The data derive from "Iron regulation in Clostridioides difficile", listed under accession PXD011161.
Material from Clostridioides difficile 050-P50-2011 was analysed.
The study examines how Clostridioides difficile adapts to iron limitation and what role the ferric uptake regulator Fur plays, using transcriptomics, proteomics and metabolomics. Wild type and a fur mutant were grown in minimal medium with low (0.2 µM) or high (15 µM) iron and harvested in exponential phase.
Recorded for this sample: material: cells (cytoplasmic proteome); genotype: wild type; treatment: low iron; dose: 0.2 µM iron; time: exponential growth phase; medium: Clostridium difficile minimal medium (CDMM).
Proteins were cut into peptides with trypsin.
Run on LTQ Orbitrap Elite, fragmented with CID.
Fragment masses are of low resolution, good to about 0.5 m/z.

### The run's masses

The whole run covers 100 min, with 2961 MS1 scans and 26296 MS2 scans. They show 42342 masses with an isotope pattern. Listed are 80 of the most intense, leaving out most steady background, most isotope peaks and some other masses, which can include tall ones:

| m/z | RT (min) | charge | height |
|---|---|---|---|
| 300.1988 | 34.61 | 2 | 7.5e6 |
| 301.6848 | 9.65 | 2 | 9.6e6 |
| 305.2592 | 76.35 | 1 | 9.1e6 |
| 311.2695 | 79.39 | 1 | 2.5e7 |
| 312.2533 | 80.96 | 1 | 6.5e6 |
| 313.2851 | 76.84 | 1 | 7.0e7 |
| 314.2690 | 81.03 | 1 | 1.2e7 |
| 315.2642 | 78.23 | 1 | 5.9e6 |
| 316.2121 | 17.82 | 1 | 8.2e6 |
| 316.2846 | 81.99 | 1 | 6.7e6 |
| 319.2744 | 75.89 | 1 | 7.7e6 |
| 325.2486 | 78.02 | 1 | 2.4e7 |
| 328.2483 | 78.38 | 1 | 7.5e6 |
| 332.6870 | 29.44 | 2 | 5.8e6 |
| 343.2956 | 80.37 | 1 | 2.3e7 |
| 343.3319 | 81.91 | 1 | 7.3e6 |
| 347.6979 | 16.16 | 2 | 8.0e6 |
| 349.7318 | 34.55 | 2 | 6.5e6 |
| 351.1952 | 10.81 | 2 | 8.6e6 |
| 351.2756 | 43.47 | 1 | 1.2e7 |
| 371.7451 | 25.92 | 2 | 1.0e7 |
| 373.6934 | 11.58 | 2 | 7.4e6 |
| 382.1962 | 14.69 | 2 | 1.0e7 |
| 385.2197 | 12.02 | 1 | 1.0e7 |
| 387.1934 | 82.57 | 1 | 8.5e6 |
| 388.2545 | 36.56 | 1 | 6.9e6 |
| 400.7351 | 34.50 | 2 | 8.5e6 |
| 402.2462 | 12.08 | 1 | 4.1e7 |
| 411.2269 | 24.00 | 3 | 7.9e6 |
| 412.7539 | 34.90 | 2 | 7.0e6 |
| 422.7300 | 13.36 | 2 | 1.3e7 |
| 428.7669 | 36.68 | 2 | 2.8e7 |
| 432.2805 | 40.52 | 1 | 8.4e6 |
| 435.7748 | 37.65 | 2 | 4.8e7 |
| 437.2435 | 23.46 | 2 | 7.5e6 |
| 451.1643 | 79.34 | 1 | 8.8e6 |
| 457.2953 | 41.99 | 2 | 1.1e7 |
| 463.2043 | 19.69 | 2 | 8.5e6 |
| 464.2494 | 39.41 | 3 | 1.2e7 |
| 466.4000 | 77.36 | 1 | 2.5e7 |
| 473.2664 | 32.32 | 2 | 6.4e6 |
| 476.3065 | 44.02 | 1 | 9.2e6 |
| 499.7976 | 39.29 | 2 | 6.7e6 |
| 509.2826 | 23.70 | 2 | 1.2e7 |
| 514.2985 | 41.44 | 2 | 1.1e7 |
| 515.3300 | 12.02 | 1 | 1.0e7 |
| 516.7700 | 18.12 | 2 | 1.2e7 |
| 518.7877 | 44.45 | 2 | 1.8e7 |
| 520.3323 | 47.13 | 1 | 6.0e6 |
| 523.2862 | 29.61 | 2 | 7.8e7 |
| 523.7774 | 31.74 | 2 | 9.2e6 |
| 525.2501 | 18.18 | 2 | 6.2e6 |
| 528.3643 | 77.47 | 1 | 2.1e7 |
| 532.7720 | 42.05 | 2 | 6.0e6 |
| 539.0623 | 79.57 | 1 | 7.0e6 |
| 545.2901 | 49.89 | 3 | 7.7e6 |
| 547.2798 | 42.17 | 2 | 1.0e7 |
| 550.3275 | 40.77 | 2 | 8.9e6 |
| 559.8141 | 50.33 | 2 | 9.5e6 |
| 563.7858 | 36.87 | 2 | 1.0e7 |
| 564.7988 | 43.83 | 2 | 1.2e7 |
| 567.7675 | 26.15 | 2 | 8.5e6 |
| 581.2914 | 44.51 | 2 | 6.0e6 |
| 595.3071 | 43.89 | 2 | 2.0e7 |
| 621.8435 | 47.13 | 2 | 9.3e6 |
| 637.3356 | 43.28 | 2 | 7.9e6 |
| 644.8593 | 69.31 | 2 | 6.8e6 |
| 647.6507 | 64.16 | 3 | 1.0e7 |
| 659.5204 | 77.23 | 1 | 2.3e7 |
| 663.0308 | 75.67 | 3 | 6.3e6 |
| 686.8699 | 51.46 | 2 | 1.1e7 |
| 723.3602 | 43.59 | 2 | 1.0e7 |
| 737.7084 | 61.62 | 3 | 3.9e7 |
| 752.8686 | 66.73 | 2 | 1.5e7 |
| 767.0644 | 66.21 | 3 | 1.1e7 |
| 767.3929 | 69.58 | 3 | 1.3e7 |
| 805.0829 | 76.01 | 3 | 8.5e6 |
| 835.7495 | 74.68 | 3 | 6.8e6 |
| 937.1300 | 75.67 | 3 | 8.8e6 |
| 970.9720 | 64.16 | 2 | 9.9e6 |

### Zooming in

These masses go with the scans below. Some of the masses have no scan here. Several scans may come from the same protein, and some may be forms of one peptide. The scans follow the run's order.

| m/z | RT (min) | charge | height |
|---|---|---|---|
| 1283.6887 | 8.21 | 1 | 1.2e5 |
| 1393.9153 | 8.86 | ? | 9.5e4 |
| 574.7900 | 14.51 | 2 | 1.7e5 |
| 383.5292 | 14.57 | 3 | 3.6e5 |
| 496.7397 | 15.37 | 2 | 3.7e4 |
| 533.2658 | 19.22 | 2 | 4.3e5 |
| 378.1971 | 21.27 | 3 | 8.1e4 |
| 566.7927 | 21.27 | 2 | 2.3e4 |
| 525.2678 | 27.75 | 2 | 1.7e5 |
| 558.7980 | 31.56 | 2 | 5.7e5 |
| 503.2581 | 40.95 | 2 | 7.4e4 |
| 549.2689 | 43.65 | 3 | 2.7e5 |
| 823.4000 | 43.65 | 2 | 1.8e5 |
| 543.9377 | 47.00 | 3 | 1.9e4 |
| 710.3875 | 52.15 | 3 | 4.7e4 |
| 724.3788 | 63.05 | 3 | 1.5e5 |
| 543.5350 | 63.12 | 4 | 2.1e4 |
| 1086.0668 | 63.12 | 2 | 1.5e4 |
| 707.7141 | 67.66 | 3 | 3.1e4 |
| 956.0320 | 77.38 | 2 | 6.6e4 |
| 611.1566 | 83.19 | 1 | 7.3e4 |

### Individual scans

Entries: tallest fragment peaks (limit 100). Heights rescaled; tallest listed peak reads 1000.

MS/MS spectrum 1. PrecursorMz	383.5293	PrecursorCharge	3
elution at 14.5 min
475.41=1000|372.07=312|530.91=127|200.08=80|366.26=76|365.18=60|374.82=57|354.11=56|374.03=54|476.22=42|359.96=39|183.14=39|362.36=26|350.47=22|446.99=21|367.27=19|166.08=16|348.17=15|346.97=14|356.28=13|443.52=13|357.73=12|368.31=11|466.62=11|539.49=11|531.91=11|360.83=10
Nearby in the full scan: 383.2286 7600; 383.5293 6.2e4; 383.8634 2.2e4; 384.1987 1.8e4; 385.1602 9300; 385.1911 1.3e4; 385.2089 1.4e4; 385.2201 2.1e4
Suggested sequence: AQGEAEM(+15.99)IKR (90%)
Annotation:
183.14,b2-NH3
200.08,b2
446.99,y7²⁺
475.41,y8²⁺

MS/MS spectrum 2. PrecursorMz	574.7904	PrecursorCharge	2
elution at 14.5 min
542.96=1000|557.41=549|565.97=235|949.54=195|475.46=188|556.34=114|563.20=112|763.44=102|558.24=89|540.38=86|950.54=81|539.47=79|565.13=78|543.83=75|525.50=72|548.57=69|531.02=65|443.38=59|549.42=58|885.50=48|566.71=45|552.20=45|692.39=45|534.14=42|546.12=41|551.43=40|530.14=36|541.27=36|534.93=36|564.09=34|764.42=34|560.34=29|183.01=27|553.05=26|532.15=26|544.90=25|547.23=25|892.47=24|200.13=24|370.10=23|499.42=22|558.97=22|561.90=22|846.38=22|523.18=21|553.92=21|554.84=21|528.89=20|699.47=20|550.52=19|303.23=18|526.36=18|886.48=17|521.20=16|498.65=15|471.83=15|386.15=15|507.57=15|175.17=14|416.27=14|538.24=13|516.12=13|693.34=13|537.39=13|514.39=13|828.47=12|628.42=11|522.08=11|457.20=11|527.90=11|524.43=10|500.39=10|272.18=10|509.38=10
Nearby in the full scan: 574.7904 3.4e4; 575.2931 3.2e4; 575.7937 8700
Suggested sequence: AQGEAEM(+15.99)IKR (99%)
Annotation:
183.01,b2-NH3
200.13,b2
475.46,y8²⁺
539.47,y9²⁺
563.20,y4
564.09,y4 M+1
565.97,precursor-H2O²⁺
692.39,y5
693.34,y5 M+1
763.44,y6
764.42,y6 M+1
846.38,b8
892.47,y7
949.54,y8
950.54,y8 M+1

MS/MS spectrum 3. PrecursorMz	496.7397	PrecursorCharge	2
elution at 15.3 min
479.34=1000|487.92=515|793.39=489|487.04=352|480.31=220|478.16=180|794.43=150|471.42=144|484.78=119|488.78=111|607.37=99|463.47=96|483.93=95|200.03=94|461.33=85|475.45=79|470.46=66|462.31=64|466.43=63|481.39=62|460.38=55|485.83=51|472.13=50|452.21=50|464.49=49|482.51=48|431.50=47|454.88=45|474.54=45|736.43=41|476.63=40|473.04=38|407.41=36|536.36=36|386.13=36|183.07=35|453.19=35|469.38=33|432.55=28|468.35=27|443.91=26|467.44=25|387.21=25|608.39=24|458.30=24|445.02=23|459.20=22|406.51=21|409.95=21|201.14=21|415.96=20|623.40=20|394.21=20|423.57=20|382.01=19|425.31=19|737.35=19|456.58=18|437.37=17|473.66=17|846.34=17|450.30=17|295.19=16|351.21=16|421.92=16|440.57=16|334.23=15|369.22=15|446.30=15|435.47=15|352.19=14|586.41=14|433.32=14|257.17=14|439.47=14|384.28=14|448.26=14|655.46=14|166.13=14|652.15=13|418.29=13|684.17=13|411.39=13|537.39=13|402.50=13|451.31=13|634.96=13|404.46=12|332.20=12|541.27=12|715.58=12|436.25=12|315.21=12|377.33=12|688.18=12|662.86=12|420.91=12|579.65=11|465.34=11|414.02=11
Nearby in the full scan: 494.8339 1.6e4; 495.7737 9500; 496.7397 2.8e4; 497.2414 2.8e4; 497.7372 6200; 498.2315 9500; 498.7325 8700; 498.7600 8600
Against scan 2, the neutral mass is about 156.10 Da lighter. Recurring here: scan 2's b2. Moved by the same mass: that scan's y4 to 407.41 (y3 here), y5 to 536.36 (y4 here), y6 to 607.37 (y5 here), y7 to 736.43 (y6 here), y8 to 793.39 (y7 here).
Suggested sequence: AQGEAEM(+15.99)IK (99%)
Annotation:
183.07,b2-NH3
200.03,b2
386.13,b4
407.41,y3
461.33,y8²⁺
487.92,precursor-H2O²⁺
536.36,y4
537.39,y4 M+1
607.37,y5
608.39,y5 M+1
736.43,y6
737.35,y6 M+1
793.39,y7
794.43,y7 M+1

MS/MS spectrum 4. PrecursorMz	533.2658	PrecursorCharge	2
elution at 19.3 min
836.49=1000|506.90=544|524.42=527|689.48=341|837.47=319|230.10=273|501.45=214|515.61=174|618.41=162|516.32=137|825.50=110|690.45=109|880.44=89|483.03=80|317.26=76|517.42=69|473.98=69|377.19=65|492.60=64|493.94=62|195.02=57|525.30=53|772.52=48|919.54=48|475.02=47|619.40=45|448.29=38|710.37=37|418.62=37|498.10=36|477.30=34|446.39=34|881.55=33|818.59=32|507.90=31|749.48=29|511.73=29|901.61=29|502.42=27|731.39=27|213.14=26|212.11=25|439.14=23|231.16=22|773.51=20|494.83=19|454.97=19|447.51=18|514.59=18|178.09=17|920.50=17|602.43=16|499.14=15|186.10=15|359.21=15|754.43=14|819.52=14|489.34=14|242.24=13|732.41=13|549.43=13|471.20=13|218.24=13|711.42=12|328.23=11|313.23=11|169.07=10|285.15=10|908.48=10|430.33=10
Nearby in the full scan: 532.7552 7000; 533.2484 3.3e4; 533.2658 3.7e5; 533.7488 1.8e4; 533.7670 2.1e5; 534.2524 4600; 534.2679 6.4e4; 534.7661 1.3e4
Suggested sequence: TQM(+15.99)ATAEGLK (99%)
Annotation:
212.11,b2-H2O
213.14,b2-NH3
230.10,b2
317.26,y3
377.19,b3
446.39,y4
448.29,b4
483.03,y9²⁺
524.42,precursor-H2O²⁺
618.41,y6
619.40,y6 M+1
689.48,y7
690.45,y7 M+1
731.39,b7-H2O
749.48,b7
836.49,y8
837.47,y8 M+1
901.61,b9-H2O
919.54,b9
920.50,b9 M+1

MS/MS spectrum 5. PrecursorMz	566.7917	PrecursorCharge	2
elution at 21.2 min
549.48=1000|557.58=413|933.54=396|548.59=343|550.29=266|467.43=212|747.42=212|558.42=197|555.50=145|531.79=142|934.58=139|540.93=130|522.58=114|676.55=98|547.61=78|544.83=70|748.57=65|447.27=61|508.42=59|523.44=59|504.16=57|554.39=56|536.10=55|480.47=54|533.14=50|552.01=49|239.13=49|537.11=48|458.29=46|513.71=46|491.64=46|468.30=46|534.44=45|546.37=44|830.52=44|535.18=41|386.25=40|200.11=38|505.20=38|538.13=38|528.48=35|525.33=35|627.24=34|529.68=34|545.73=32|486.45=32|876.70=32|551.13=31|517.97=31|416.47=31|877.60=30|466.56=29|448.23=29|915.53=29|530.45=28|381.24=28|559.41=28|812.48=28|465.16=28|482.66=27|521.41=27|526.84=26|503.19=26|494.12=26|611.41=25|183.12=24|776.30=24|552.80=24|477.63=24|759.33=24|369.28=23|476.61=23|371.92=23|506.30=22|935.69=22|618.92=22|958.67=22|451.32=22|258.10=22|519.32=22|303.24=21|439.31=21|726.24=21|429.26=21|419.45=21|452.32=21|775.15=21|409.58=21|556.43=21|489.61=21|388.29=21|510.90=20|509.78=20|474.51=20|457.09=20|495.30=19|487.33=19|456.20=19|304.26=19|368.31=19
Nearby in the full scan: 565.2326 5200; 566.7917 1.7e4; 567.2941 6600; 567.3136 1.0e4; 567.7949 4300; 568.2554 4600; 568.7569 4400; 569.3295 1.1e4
Compared with scan 2, this peptide measures about 16.00 Da lighter. Shared peaks include scan 2's b2. Shifted by that mass, divided by the ion's charge: scan 2's b8 to 830.52, y5 to 676.55, y6 to 747.42, y8 to 933.54, y8²⁺ to 467.43.
Suggested sequence: AQGEAEMIKR (99%)
Annotation:
183.12,b2-NH3
200.11,b2
239.13,b3-H2O
303.24,y2
368.31,b4-H2O
369.28,b4-NH3
386.25,b4
416.47,y3
467.43,y8²⁺
522.58,y9-H2O²⁺
557.58,precursor-H2O²⁺
676.55,y5
747.42,y6
748.57,y6 M+1
812.48,b8-H2O
830.52,b8
915.53,y8-H2O
933.54,y8
934.58,y8 M+1
958.67,b9

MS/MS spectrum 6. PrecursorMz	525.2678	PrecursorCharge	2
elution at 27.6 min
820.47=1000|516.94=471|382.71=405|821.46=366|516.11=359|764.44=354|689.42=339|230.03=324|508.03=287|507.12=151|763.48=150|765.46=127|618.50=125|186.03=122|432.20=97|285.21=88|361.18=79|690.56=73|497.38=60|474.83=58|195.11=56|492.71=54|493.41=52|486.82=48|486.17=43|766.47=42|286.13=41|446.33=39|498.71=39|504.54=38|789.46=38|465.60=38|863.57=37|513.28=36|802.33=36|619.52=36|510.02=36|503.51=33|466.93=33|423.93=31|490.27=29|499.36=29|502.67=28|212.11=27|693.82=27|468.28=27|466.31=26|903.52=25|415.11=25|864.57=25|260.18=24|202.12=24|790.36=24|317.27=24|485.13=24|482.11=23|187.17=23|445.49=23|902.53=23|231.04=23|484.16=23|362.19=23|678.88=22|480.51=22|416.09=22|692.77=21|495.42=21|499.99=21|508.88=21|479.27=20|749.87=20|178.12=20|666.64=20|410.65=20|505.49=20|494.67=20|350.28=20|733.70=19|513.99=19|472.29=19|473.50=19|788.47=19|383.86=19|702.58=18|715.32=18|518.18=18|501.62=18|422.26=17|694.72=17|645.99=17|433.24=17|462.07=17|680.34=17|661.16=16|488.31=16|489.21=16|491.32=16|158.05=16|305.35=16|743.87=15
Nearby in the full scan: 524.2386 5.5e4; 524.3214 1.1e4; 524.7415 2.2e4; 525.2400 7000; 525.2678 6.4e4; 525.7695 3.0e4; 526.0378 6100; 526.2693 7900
Compared with scan 4, this peptide measures about 16.00 Da lighter. Recurring here: that scan's b2, y3, y4, y6 and y7. Moved by the same mass: that scan's b3 to 361.18, b4 to 432.20, b9 to 903.52, y8 to 820.47.
Suggested sequence: TQMATAEGLK (99%)
Annotation:
202.12,a2
212.11,b2-H2O
230.03,b2
260.18,y2
317.27,y3
361.18,b3
362.19,b3 M+1
415.11,b4-NH3
432.20,b4
433.24,b4 M+1
446.33,y4
499.36,y5-H2O
516.11,precursor-H2O²⁺
618.50,y6
619.52,y6 M+1
689.42,y7
690.56,y7 M+1
820.47,y8
821.46,y8 M+1
903.52,b9

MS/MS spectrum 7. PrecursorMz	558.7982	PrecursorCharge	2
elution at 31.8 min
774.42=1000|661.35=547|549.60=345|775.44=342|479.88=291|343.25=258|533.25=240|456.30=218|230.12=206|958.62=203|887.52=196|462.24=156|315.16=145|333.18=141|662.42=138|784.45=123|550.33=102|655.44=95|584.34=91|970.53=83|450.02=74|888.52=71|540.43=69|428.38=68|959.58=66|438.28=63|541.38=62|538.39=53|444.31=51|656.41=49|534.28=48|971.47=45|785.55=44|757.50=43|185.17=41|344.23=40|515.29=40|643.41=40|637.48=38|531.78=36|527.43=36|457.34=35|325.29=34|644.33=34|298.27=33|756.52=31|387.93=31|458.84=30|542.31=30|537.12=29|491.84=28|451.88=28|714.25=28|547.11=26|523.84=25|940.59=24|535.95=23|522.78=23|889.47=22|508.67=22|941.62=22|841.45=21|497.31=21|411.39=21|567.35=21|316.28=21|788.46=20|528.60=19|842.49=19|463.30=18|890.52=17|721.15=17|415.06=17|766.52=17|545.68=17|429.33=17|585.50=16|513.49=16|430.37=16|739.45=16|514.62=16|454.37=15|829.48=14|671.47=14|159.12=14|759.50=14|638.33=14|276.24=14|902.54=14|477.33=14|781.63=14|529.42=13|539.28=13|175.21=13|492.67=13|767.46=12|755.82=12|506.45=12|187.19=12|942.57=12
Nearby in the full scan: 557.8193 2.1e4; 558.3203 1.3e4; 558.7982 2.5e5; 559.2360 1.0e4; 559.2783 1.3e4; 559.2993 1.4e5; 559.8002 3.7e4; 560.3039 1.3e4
Suggested sequence: SAAILQAEGEK (99%)
Annotation:
230.12,b3
315.16,y3-H2O or a4
325.29,b4-H2O
333.18,y3
343.25,b4
438.28,b5-H2O
456.30,b5
457.34,b5 M+1
462.24,y4
463.30,y4 M+1
479.88,y9²⁺
533.25,y5
534.28,y5 M+1
549.60,precursor-H2O²⁺
567.35,b6-NH3
584.34,b6
585.50,b6 M+1
637.48,b7-H2O
643.41,y6-H2O
655.44,b7
656.41,b7 M+1
661.35,y6
662.42,y6 M+1
774.42,y7
775.44,y7 M+1
784.45,b8
785.55,b8 M+1
841.45,b9
887.52,y8
888.52,y8 M+1
940.59,y9-H2O
958.62,y9
959.58,y9 M+1
970.53,b10
971.47,b10 M+1

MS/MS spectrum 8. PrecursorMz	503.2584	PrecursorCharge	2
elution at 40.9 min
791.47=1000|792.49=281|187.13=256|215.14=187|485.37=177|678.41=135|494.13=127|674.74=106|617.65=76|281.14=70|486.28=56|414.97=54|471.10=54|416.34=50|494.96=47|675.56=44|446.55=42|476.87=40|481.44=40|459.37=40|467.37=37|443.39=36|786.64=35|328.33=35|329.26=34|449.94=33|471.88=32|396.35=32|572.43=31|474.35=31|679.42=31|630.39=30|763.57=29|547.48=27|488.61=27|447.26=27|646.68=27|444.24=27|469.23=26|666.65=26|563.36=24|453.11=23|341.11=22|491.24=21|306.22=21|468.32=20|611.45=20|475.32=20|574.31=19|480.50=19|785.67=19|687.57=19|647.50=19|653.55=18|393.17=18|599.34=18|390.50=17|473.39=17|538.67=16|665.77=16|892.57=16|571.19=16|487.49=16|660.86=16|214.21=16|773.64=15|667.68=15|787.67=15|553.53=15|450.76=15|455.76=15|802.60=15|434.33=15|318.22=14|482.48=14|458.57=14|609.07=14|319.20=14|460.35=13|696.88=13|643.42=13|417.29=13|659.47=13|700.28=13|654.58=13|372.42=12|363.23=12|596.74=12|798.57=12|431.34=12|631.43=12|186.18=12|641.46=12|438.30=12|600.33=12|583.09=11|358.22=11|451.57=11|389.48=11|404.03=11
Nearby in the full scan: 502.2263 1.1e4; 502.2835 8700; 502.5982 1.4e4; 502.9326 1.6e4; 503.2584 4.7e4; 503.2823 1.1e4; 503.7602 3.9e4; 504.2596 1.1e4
Suggested sequence: TILDEATDK (98%)
Annotation:
187.13,a2
215.14,b2
328.33,b3
416.34,y4-H2O
443.39,b4
494.13,precursor-H2O²⁺
563.36,y5
572.43,b5
678.41,y6
679.42,y6 M+1
791.47,y7
792.49,y7 M+1

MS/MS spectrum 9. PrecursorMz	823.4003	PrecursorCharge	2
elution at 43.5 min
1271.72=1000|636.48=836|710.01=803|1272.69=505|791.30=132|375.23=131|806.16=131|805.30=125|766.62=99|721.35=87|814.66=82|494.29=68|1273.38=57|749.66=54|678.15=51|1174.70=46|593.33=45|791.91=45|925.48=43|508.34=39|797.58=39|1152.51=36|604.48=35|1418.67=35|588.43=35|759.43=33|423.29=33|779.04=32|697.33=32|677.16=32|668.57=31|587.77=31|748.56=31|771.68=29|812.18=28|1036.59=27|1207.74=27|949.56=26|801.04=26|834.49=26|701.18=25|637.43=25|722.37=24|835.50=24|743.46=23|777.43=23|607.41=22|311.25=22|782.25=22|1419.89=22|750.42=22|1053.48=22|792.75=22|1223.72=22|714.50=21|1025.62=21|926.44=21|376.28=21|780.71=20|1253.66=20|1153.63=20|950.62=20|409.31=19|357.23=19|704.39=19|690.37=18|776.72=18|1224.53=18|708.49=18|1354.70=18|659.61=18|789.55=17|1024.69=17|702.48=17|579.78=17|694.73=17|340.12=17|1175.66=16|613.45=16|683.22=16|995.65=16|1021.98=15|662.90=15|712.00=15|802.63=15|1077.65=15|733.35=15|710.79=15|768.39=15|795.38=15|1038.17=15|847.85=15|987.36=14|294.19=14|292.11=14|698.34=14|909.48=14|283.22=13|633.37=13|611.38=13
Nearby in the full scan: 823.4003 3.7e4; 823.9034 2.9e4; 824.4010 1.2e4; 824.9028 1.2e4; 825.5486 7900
Suggested sequence: NIM(+15.99)PPQDIQVAM(+15.99)EK (99%)
Annotation:
375.23,b3
376.28,b3 M+1
423.29,y3
494.29,y4
593.33,y5
636.48,y11²⁺
697.33,b6
698.34,b6 M+1
710.01,y12²⁺
721.35,y6
722.37,y6 M+1
766.62,y13²⁺
814.66,precursor-H2O²⁺
834.49,y7
925.48,b8
926.44,b8 M+1
949.56,y8
950.62,y8 M+1
1036.59,b9-NH3
1053.48,b9
1152.51,b10
1153.63,b10 M+1
1174.70,y10
1175.66,y10 M+1
1223.72,b11
1224.53,b11 M+1
1253.66,y11-H2O
1271.72,y11
1272.69,y11 M+1
1418.67,y12

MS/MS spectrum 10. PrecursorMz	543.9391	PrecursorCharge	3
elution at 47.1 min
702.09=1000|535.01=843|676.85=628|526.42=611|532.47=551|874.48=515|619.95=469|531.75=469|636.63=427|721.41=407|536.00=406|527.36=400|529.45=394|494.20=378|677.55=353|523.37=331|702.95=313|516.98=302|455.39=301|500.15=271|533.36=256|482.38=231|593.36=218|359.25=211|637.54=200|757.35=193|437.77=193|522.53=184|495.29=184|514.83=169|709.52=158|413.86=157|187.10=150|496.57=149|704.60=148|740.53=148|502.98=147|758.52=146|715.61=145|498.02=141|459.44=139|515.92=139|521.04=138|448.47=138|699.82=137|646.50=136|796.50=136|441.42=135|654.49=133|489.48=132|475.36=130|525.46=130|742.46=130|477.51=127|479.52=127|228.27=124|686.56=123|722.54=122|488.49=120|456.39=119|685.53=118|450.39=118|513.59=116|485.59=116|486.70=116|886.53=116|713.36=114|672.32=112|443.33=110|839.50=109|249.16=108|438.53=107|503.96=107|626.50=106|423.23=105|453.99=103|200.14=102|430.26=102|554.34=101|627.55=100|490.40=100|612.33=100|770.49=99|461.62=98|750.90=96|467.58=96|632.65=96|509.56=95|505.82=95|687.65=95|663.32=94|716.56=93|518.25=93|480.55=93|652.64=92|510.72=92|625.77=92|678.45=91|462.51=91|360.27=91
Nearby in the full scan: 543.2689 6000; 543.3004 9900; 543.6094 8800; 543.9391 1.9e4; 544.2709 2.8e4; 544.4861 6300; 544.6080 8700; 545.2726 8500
Against scan 9, this peptide measures about 15.99 Da lighter. Shared peaks include scan 9's y3, y4, y5, y6 and y11²⁺. Shifted by that mass, divided by the ion's charge: that scan's b3 to 359.25, y12²⁺ to 702.09.
Suggested sequence: NIMPPQDIQVAM(+15.99)EK (99%)
Annotation:
200.14,a2
228.27,b2
359.25,b3
423.23,y3
455.39,b8²⁺
475.36,y8²⁺
494.20,y4
593.36,y5
636.63,y11²⁺
702.09,y12²⁺
721.41,y6
722.54,y6 M+1
742.46,b13²⁺
796.50,b7

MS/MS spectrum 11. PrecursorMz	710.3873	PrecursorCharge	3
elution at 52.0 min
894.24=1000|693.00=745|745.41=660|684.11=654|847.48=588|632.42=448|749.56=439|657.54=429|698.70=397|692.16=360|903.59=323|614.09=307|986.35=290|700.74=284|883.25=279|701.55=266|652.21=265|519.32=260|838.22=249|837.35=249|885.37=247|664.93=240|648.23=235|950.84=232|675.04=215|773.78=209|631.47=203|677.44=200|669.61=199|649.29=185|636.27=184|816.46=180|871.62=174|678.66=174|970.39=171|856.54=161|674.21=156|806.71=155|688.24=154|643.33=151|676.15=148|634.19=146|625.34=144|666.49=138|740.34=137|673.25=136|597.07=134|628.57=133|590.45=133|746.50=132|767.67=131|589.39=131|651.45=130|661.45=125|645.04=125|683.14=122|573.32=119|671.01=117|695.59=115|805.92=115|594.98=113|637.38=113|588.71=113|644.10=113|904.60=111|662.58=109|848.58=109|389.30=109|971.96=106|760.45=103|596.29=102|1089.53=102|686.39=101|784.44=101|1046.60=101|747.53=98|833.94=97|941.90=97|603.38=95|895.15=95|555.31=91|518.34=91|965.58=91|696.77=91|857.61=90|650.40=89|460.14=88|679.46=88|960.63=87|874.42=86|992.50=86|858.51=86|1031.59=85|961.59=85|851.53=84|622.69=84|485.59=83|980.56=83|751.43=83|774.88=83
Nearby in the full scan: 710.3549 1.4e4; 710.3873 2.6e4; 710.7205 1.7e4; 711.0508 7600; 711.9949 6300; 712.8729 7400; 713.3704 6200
Compared with scan 7, the neutral mass is about 1012.56 Da heavier. Recurring here: that scan's b8 and b10. Moved by the same mass, divided by the ion's charge: scan 7's y9²⁺ to 986.35 (y19²⁺ here).
Suggested sequence: SAAILQAEGEKQSAILTAEAK (99%)
Annotation:
519.32,y5
614.09,b12²⁺
632.42,y6
645.04,y12²⁺
657.54,b13²⁺
684.11,b14-H2O²⁺
693.00,b14²⁺
745.41,y7
746.50,y7 M+1
749.56,b15²⁺
784.44,b8
816.46,y8
847.48,b17-H2O²⁺
856.54,b17²⁺
894.24,y17²⁺
903.59,y9
904.60,y9 M+1
950.84,y18²⁺
970.39,b10
986.35,y19²⁺
1031.59,y10

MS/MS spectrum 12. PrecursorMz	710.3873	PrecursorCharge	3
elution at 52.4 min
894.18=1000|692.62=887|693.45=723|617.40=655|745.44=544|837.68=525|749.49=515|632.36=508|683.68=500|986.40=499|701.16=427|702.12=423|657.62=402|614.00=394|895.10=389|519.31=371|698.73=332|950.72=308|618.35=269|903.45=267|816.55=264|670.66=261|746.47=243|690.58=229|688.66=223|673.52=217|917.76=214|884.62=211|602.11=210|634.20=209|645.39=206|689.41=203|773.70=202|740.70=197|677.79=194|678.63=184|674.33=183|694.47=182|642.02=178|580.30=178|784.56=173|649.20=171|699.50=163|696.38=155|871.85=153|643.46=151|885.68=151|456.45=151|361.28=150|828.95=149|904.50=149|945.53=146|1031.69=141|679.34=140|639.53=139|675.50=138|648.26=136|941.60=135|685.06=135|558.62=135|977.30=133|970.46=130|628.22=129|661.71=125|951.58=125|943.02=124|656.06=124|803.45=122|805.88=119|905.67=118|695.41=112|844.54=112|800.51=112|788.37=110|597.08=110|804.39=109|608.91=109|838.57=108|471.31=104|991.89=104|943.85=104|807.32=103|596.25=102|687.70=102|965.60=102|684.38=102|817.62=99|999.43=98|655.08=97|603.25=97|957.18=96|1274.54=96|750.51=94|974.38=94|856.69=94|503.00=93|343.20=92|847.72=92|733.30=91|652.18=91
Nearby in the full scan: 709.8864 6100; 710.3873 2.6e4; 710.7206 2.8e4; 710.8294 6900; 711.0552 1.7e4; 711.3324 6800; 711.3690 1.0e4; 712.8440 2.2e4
Same precursor as scan 11 and at about the same time. Recurring here: scan 11's y5, y6, y7, y8, y9, y17²⁺, y18²⁺ and y19²⁺.
Suggested sequence: SAAILQAEGEKQSAILTAEAK (99%)
Annotation:
343.20,b4
519.31,y5
580.30,y11²⁺
614.00,b12²⁺
632.36,y6
657.62,b13²⁺
673.52,y13²⁺
692.62,b14²⁺
745.44,y7
746.47,y7 M+1
749.49,b15²⁺
773.70,y15²⁺
805.88,b16²⁺
816.55,y8
817.62,y8 M+1
837.68,y16²⁺
856.69,b17²⁺
894.18,y17²⁺
903.45,y9
904.50,y9 M+1
950.72,y18²⁺
970.46,b10
986.40,y19²⁺

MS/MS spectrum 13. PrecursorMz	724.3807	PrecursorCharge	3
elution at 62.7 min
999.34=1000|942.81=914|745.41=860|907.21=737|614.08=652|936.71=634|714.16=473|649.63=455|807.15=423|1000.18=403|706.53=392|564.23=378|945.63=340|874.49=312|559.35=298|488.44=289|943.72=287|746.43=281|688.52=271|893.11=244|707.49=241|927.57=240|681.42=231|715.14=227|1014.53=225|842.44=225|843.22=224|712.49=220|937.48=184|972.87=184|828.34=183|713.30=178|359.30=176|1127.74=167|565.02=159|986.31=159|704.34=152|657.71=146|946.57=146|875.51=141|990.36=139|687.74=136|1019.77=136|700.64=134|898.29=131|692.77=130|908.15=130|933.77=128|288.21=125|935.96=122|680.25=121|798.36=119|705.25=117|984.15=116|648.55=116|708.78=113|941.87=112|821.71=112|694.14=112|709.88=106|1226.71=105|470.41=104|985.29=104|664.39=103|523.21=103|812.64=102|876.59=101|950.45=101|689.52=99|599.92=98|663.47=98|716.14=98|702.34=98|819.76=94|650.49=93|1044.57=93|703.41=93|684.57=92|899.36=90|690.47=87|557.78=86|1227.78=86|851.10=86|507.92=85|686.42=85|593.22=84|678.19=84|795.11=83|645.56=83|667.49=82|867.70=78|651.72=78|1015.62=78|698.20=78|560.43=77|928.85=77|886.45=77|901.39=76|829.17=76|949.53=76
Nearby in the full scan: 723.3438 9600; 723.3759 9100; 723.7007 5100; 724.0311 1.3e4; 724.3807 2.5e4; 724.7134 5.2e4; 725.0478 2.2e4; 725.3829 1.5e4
Suggested sequence: VAEGEKESAILVAEGEAEAIR (99%)
Annotation:
288.21,y2
359.30,y3
488.44,y4
507.92,b10²⁺
559.35,y5
560.43,y5 M+1
564.23,b11²⁺
614.08,b12²⁺
649.63,b13²⁺
688.52,y6
689.52,y6 M+1
714.16,b14²⁺
745.41,y7
746.43,y7 M+1
807.15,b16²⁺
842.44,b17²⁺
874.49,y8
875.51,y8 M+1
901.39,b9
907.21,b18²⁺
936.71,y18²⁺
942.81,b19²⁺
945.63,y9
946.57,y9 M+1
999.34,b20²⁺
1014.53,b10
1015.62,b10 M+1
1044.57,y10
1127.74,b11
1226.71,b12
1227.78,b12 M+1

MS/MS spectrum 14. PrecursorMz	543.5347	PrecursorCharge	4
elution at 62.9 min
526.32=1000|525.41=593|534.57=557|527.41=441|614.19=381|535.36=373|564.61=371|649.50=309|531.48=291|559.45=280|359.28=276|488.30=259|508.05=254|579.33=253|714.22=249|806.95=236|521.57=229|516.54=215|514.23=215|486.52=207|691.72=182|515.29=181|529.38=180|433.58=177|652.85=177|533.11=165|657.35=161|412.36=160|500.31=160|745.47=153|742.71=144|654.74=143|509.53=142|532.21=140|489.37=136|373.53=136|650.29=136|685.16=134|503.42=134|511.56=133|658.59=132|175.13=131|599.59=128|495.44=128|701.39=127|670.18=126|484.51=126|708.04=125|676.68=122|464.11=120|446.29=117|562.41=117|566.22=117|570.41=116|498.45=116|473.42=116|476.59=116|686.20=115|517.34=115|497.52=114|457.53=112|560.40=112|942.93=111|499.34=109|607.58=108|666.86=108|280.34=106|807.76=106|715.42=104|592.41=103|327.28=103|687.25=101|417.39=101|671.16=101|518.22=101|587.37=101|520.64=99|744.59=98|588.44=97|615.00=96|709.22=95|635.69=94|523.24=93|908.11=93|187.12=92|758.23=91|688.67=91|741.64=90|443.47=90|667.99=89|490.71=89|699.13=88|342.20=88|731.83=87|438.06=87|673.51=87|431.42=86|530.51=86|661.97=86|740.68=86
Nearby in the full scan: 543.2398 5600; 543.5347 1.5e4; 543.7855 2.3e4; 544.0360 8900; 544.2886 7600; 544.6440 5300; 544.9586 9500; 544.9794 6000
The same neutral mass as scan 13, in a different charge state and at about the same time. Recurring here: scan 13's b10²⁺, b11²⁺, b13²⁺, b16²⁺, y3, y4, y5 and y7.
Suggested sequence: VAEGEKESAILVAEGEAEAIR (99%)
Annotation:
175.13,y1
359.28,y3
488.30,y4
508.05,b10²⁺
559.45,y5
560.40,y5 M+1
564.61,b11²⁺
579.33,y11²⁺
614.19,b12²⁺ or b6
649.50,b13²⁺
742.71,b15²⁺
745.47,y7
806.95,b16²⁺
908.11,y17²⁺

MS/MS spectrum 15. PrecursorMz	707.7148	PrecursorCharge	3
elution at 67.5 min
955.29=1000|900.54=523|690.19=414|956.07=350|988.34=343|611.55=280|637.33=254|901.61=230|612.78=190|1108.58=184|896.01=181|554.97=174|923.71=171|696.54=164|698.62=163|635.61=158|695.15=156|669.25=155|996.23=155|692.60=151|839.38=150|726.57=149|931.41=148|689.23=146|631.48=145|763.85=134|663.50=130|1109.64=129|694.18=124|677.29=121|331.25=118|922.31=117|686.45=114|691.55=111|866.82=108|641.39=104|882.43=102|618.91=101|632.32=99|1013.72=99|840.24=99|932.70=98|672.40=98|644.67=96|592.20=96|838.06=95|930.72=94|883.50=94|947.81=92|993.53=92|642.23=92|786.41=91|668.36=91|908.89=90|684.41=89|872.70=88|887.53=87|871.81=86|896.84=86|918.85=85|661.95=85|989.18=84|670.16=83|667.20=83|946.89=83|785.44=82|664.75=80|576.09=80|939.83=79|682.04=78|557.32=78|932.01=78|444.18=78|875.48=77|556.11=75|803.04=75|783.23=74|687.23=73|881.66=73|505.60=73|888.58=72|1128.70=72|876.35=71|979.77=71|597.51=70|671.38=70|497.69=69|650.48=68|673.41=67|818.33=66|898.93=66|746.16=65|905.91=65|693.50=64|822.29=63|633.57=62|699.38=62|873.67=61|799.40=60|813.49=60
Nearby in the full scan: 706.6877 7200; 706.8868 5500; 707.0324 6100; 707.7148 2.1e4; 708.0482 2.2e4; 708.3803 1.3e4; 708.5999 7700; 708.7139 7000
Suggested sequence: LVFSAM(+15.99)KEADIDNNILALK (99%)
Annotation:
331.25,y3
444.18,y4
554.97,b10²⁺
557.32,y5
611.55,b11²⁺
785.44,y7
838.06,y15²⁺
839.38,b15²⁺
881.66,y16²⁺
896.01,b16²⁺
900.54,y8
901.61,y8 M+1
931.41,b17²⁺
955.29,y17²⁺
988.34,b18²⁺
993.53,b9
1013.72,y9
1108.58,b10
1109.64,b10 M+1
1128.70,y10

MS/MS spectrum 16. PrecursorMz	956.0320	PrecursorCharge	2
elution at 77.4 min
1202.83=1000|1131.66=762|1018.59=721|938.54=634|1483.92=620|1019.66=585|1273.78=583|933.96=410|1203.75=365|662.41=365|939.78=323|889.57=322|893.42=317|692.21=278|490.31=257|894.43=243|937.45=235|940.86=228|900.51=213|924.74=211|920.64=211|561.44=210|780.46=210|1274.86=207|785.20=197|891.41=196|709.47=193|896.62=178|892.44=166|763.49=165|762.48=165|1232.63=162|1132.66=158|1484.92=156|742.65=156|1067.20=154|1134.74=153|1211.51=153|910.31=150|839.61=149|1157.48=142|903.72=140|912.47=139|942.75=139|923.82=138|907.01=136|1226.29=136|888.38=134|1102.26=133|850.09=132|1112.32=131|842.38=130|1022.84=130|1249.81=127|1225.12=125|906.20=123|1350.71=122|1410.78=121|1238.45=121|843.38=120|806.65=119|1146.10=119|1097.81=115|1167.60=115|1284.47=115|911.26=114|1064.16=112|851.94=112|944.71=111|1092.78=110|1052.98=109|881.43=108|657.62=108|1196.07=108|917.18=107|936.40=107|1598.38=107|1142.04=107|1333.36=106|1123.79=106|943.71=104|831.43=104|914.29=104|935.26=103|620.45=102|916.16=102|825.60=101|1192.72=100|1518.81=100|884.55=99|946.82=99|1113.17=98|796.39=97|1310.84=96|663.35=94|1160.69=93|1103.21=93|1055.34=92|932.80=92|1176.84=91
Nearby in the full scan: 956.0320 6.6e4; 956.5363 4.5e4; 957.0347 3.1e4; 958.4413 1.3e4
Suggested sequence: EIANPIAAIENLTATTLR (99%)
Annotation:
490.31,y4
561.44,y5
620.45,b6-H2O
662.41,y6
663.35,y6 M+1
709.47,b7
742.65,y14²⁺
762.48,b8-H2O
763.49,b8-NH3
780.46,b8
889.57,y8
893.42,b9
1018.59,y9
1019.66,y9 M+1
1131.66,y10
1132.66,y10 M+1
1202.83,y11
1203.75,y11 M+1
1249.81,b12
1273.78,y12
1274.86,y12 M+1
1350.71,b13
1483.92,y14
1484.92,y14 M+1

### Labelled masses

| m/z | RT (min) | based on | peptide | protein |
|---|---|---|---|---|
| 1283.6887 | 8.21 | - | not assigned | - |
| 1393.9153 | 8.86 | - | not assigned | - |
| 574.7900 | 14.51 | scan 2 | AQGEAEM(+15.99)IKR | Band 7 domain-containing protein (A0A069AU23) |
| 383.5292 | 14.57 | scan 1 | AQGEAEM(+15.99)IKR | Band 7 domain-containing protein (A0A069AU23) |
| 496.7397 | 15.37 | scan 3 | AQGEAEM(+15.99)IK | Band 7 domain-containing protein (A0A069AU23) |
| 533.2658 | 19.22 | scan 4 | TQM(+15.99)ATAEGLK | Band 7 domain-containing protein (A0A069AU23) |
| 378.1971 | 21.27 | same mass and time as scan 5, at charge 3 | AQGEAEMIKR | Band 7 domain-containing protein (A0A069AU23) |
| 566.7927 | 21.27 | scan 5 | AQGEAEMIKR | Band 7 domain-containing protein (A0A069AU23) |
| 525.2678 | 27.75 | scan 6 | TQMATAEGLK | Band 7 domain-containing protein (A0A069AU23) |
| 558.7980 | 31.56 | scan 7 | SAAILQAEGEK | Band 7 domain-containing protein (A0A069AU23) |
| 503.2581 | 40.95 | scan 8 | TILDEATDK | Band 7 domain-containing protein (A0A069AU23) |
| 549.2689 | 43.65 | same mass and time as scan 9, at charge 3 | NIM(+15.99)PPQDIQVAM(+15.99)EK | Band 7 domain-containing protein (A0A069AU23) |
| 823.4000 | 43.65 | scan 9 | NIM(+15.99)PPQDIQVAM(+15.99)EK | Band 7 domain-containing protein (A0A069AU23) |
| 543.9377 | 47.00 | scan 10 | NIMPPQDIQVAM(+15.99)EK | Band 7 domain-containing protein (A0A069AU23) |
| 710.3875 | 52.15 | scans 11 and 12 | SAAILQAEGEKQSAILTAEAK | Band 7 domain-containing protein (A0A069AU23) |
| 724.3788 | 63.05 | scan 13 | VAEGEKESAILVAEGEAEAIR | Band 7 domain-containing protein (A0A069AU23) |
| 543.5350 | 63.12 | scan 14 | VAEGEKESAILVAEGEAEAIR | Band 7 domain-containing protein (A0A069AU23) |
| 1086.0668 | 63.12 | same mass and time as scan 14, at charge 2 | VAEGEKESAILVAEGEAEAIR | Band 7 domain-containing protein (A0A069AU23) |
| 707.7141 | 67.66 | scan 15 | LVFSAM(+15.99)KEADIDNNILALK | Band 7 domain-containing protein (A0A069AU23) |
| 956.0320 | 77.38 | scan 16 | EIANPIAAIENLTATTLR | Band 7 domain-containing protein (A0A069AU23) |
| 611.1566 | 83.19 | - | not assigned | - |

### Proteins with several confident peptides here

- Scans 1, 2, 3, 4, 5, 6, 7, 8, 9, 10, 11, 12, 13, 14, 15 and 16: 10 peptides of Band 7 domain-containing protein (BN1095_630004, A0A069AU23). These scans cover residues 103-120, 144-152, 164-177, 197-217, 224-244 and 251-289 of its 347 residues.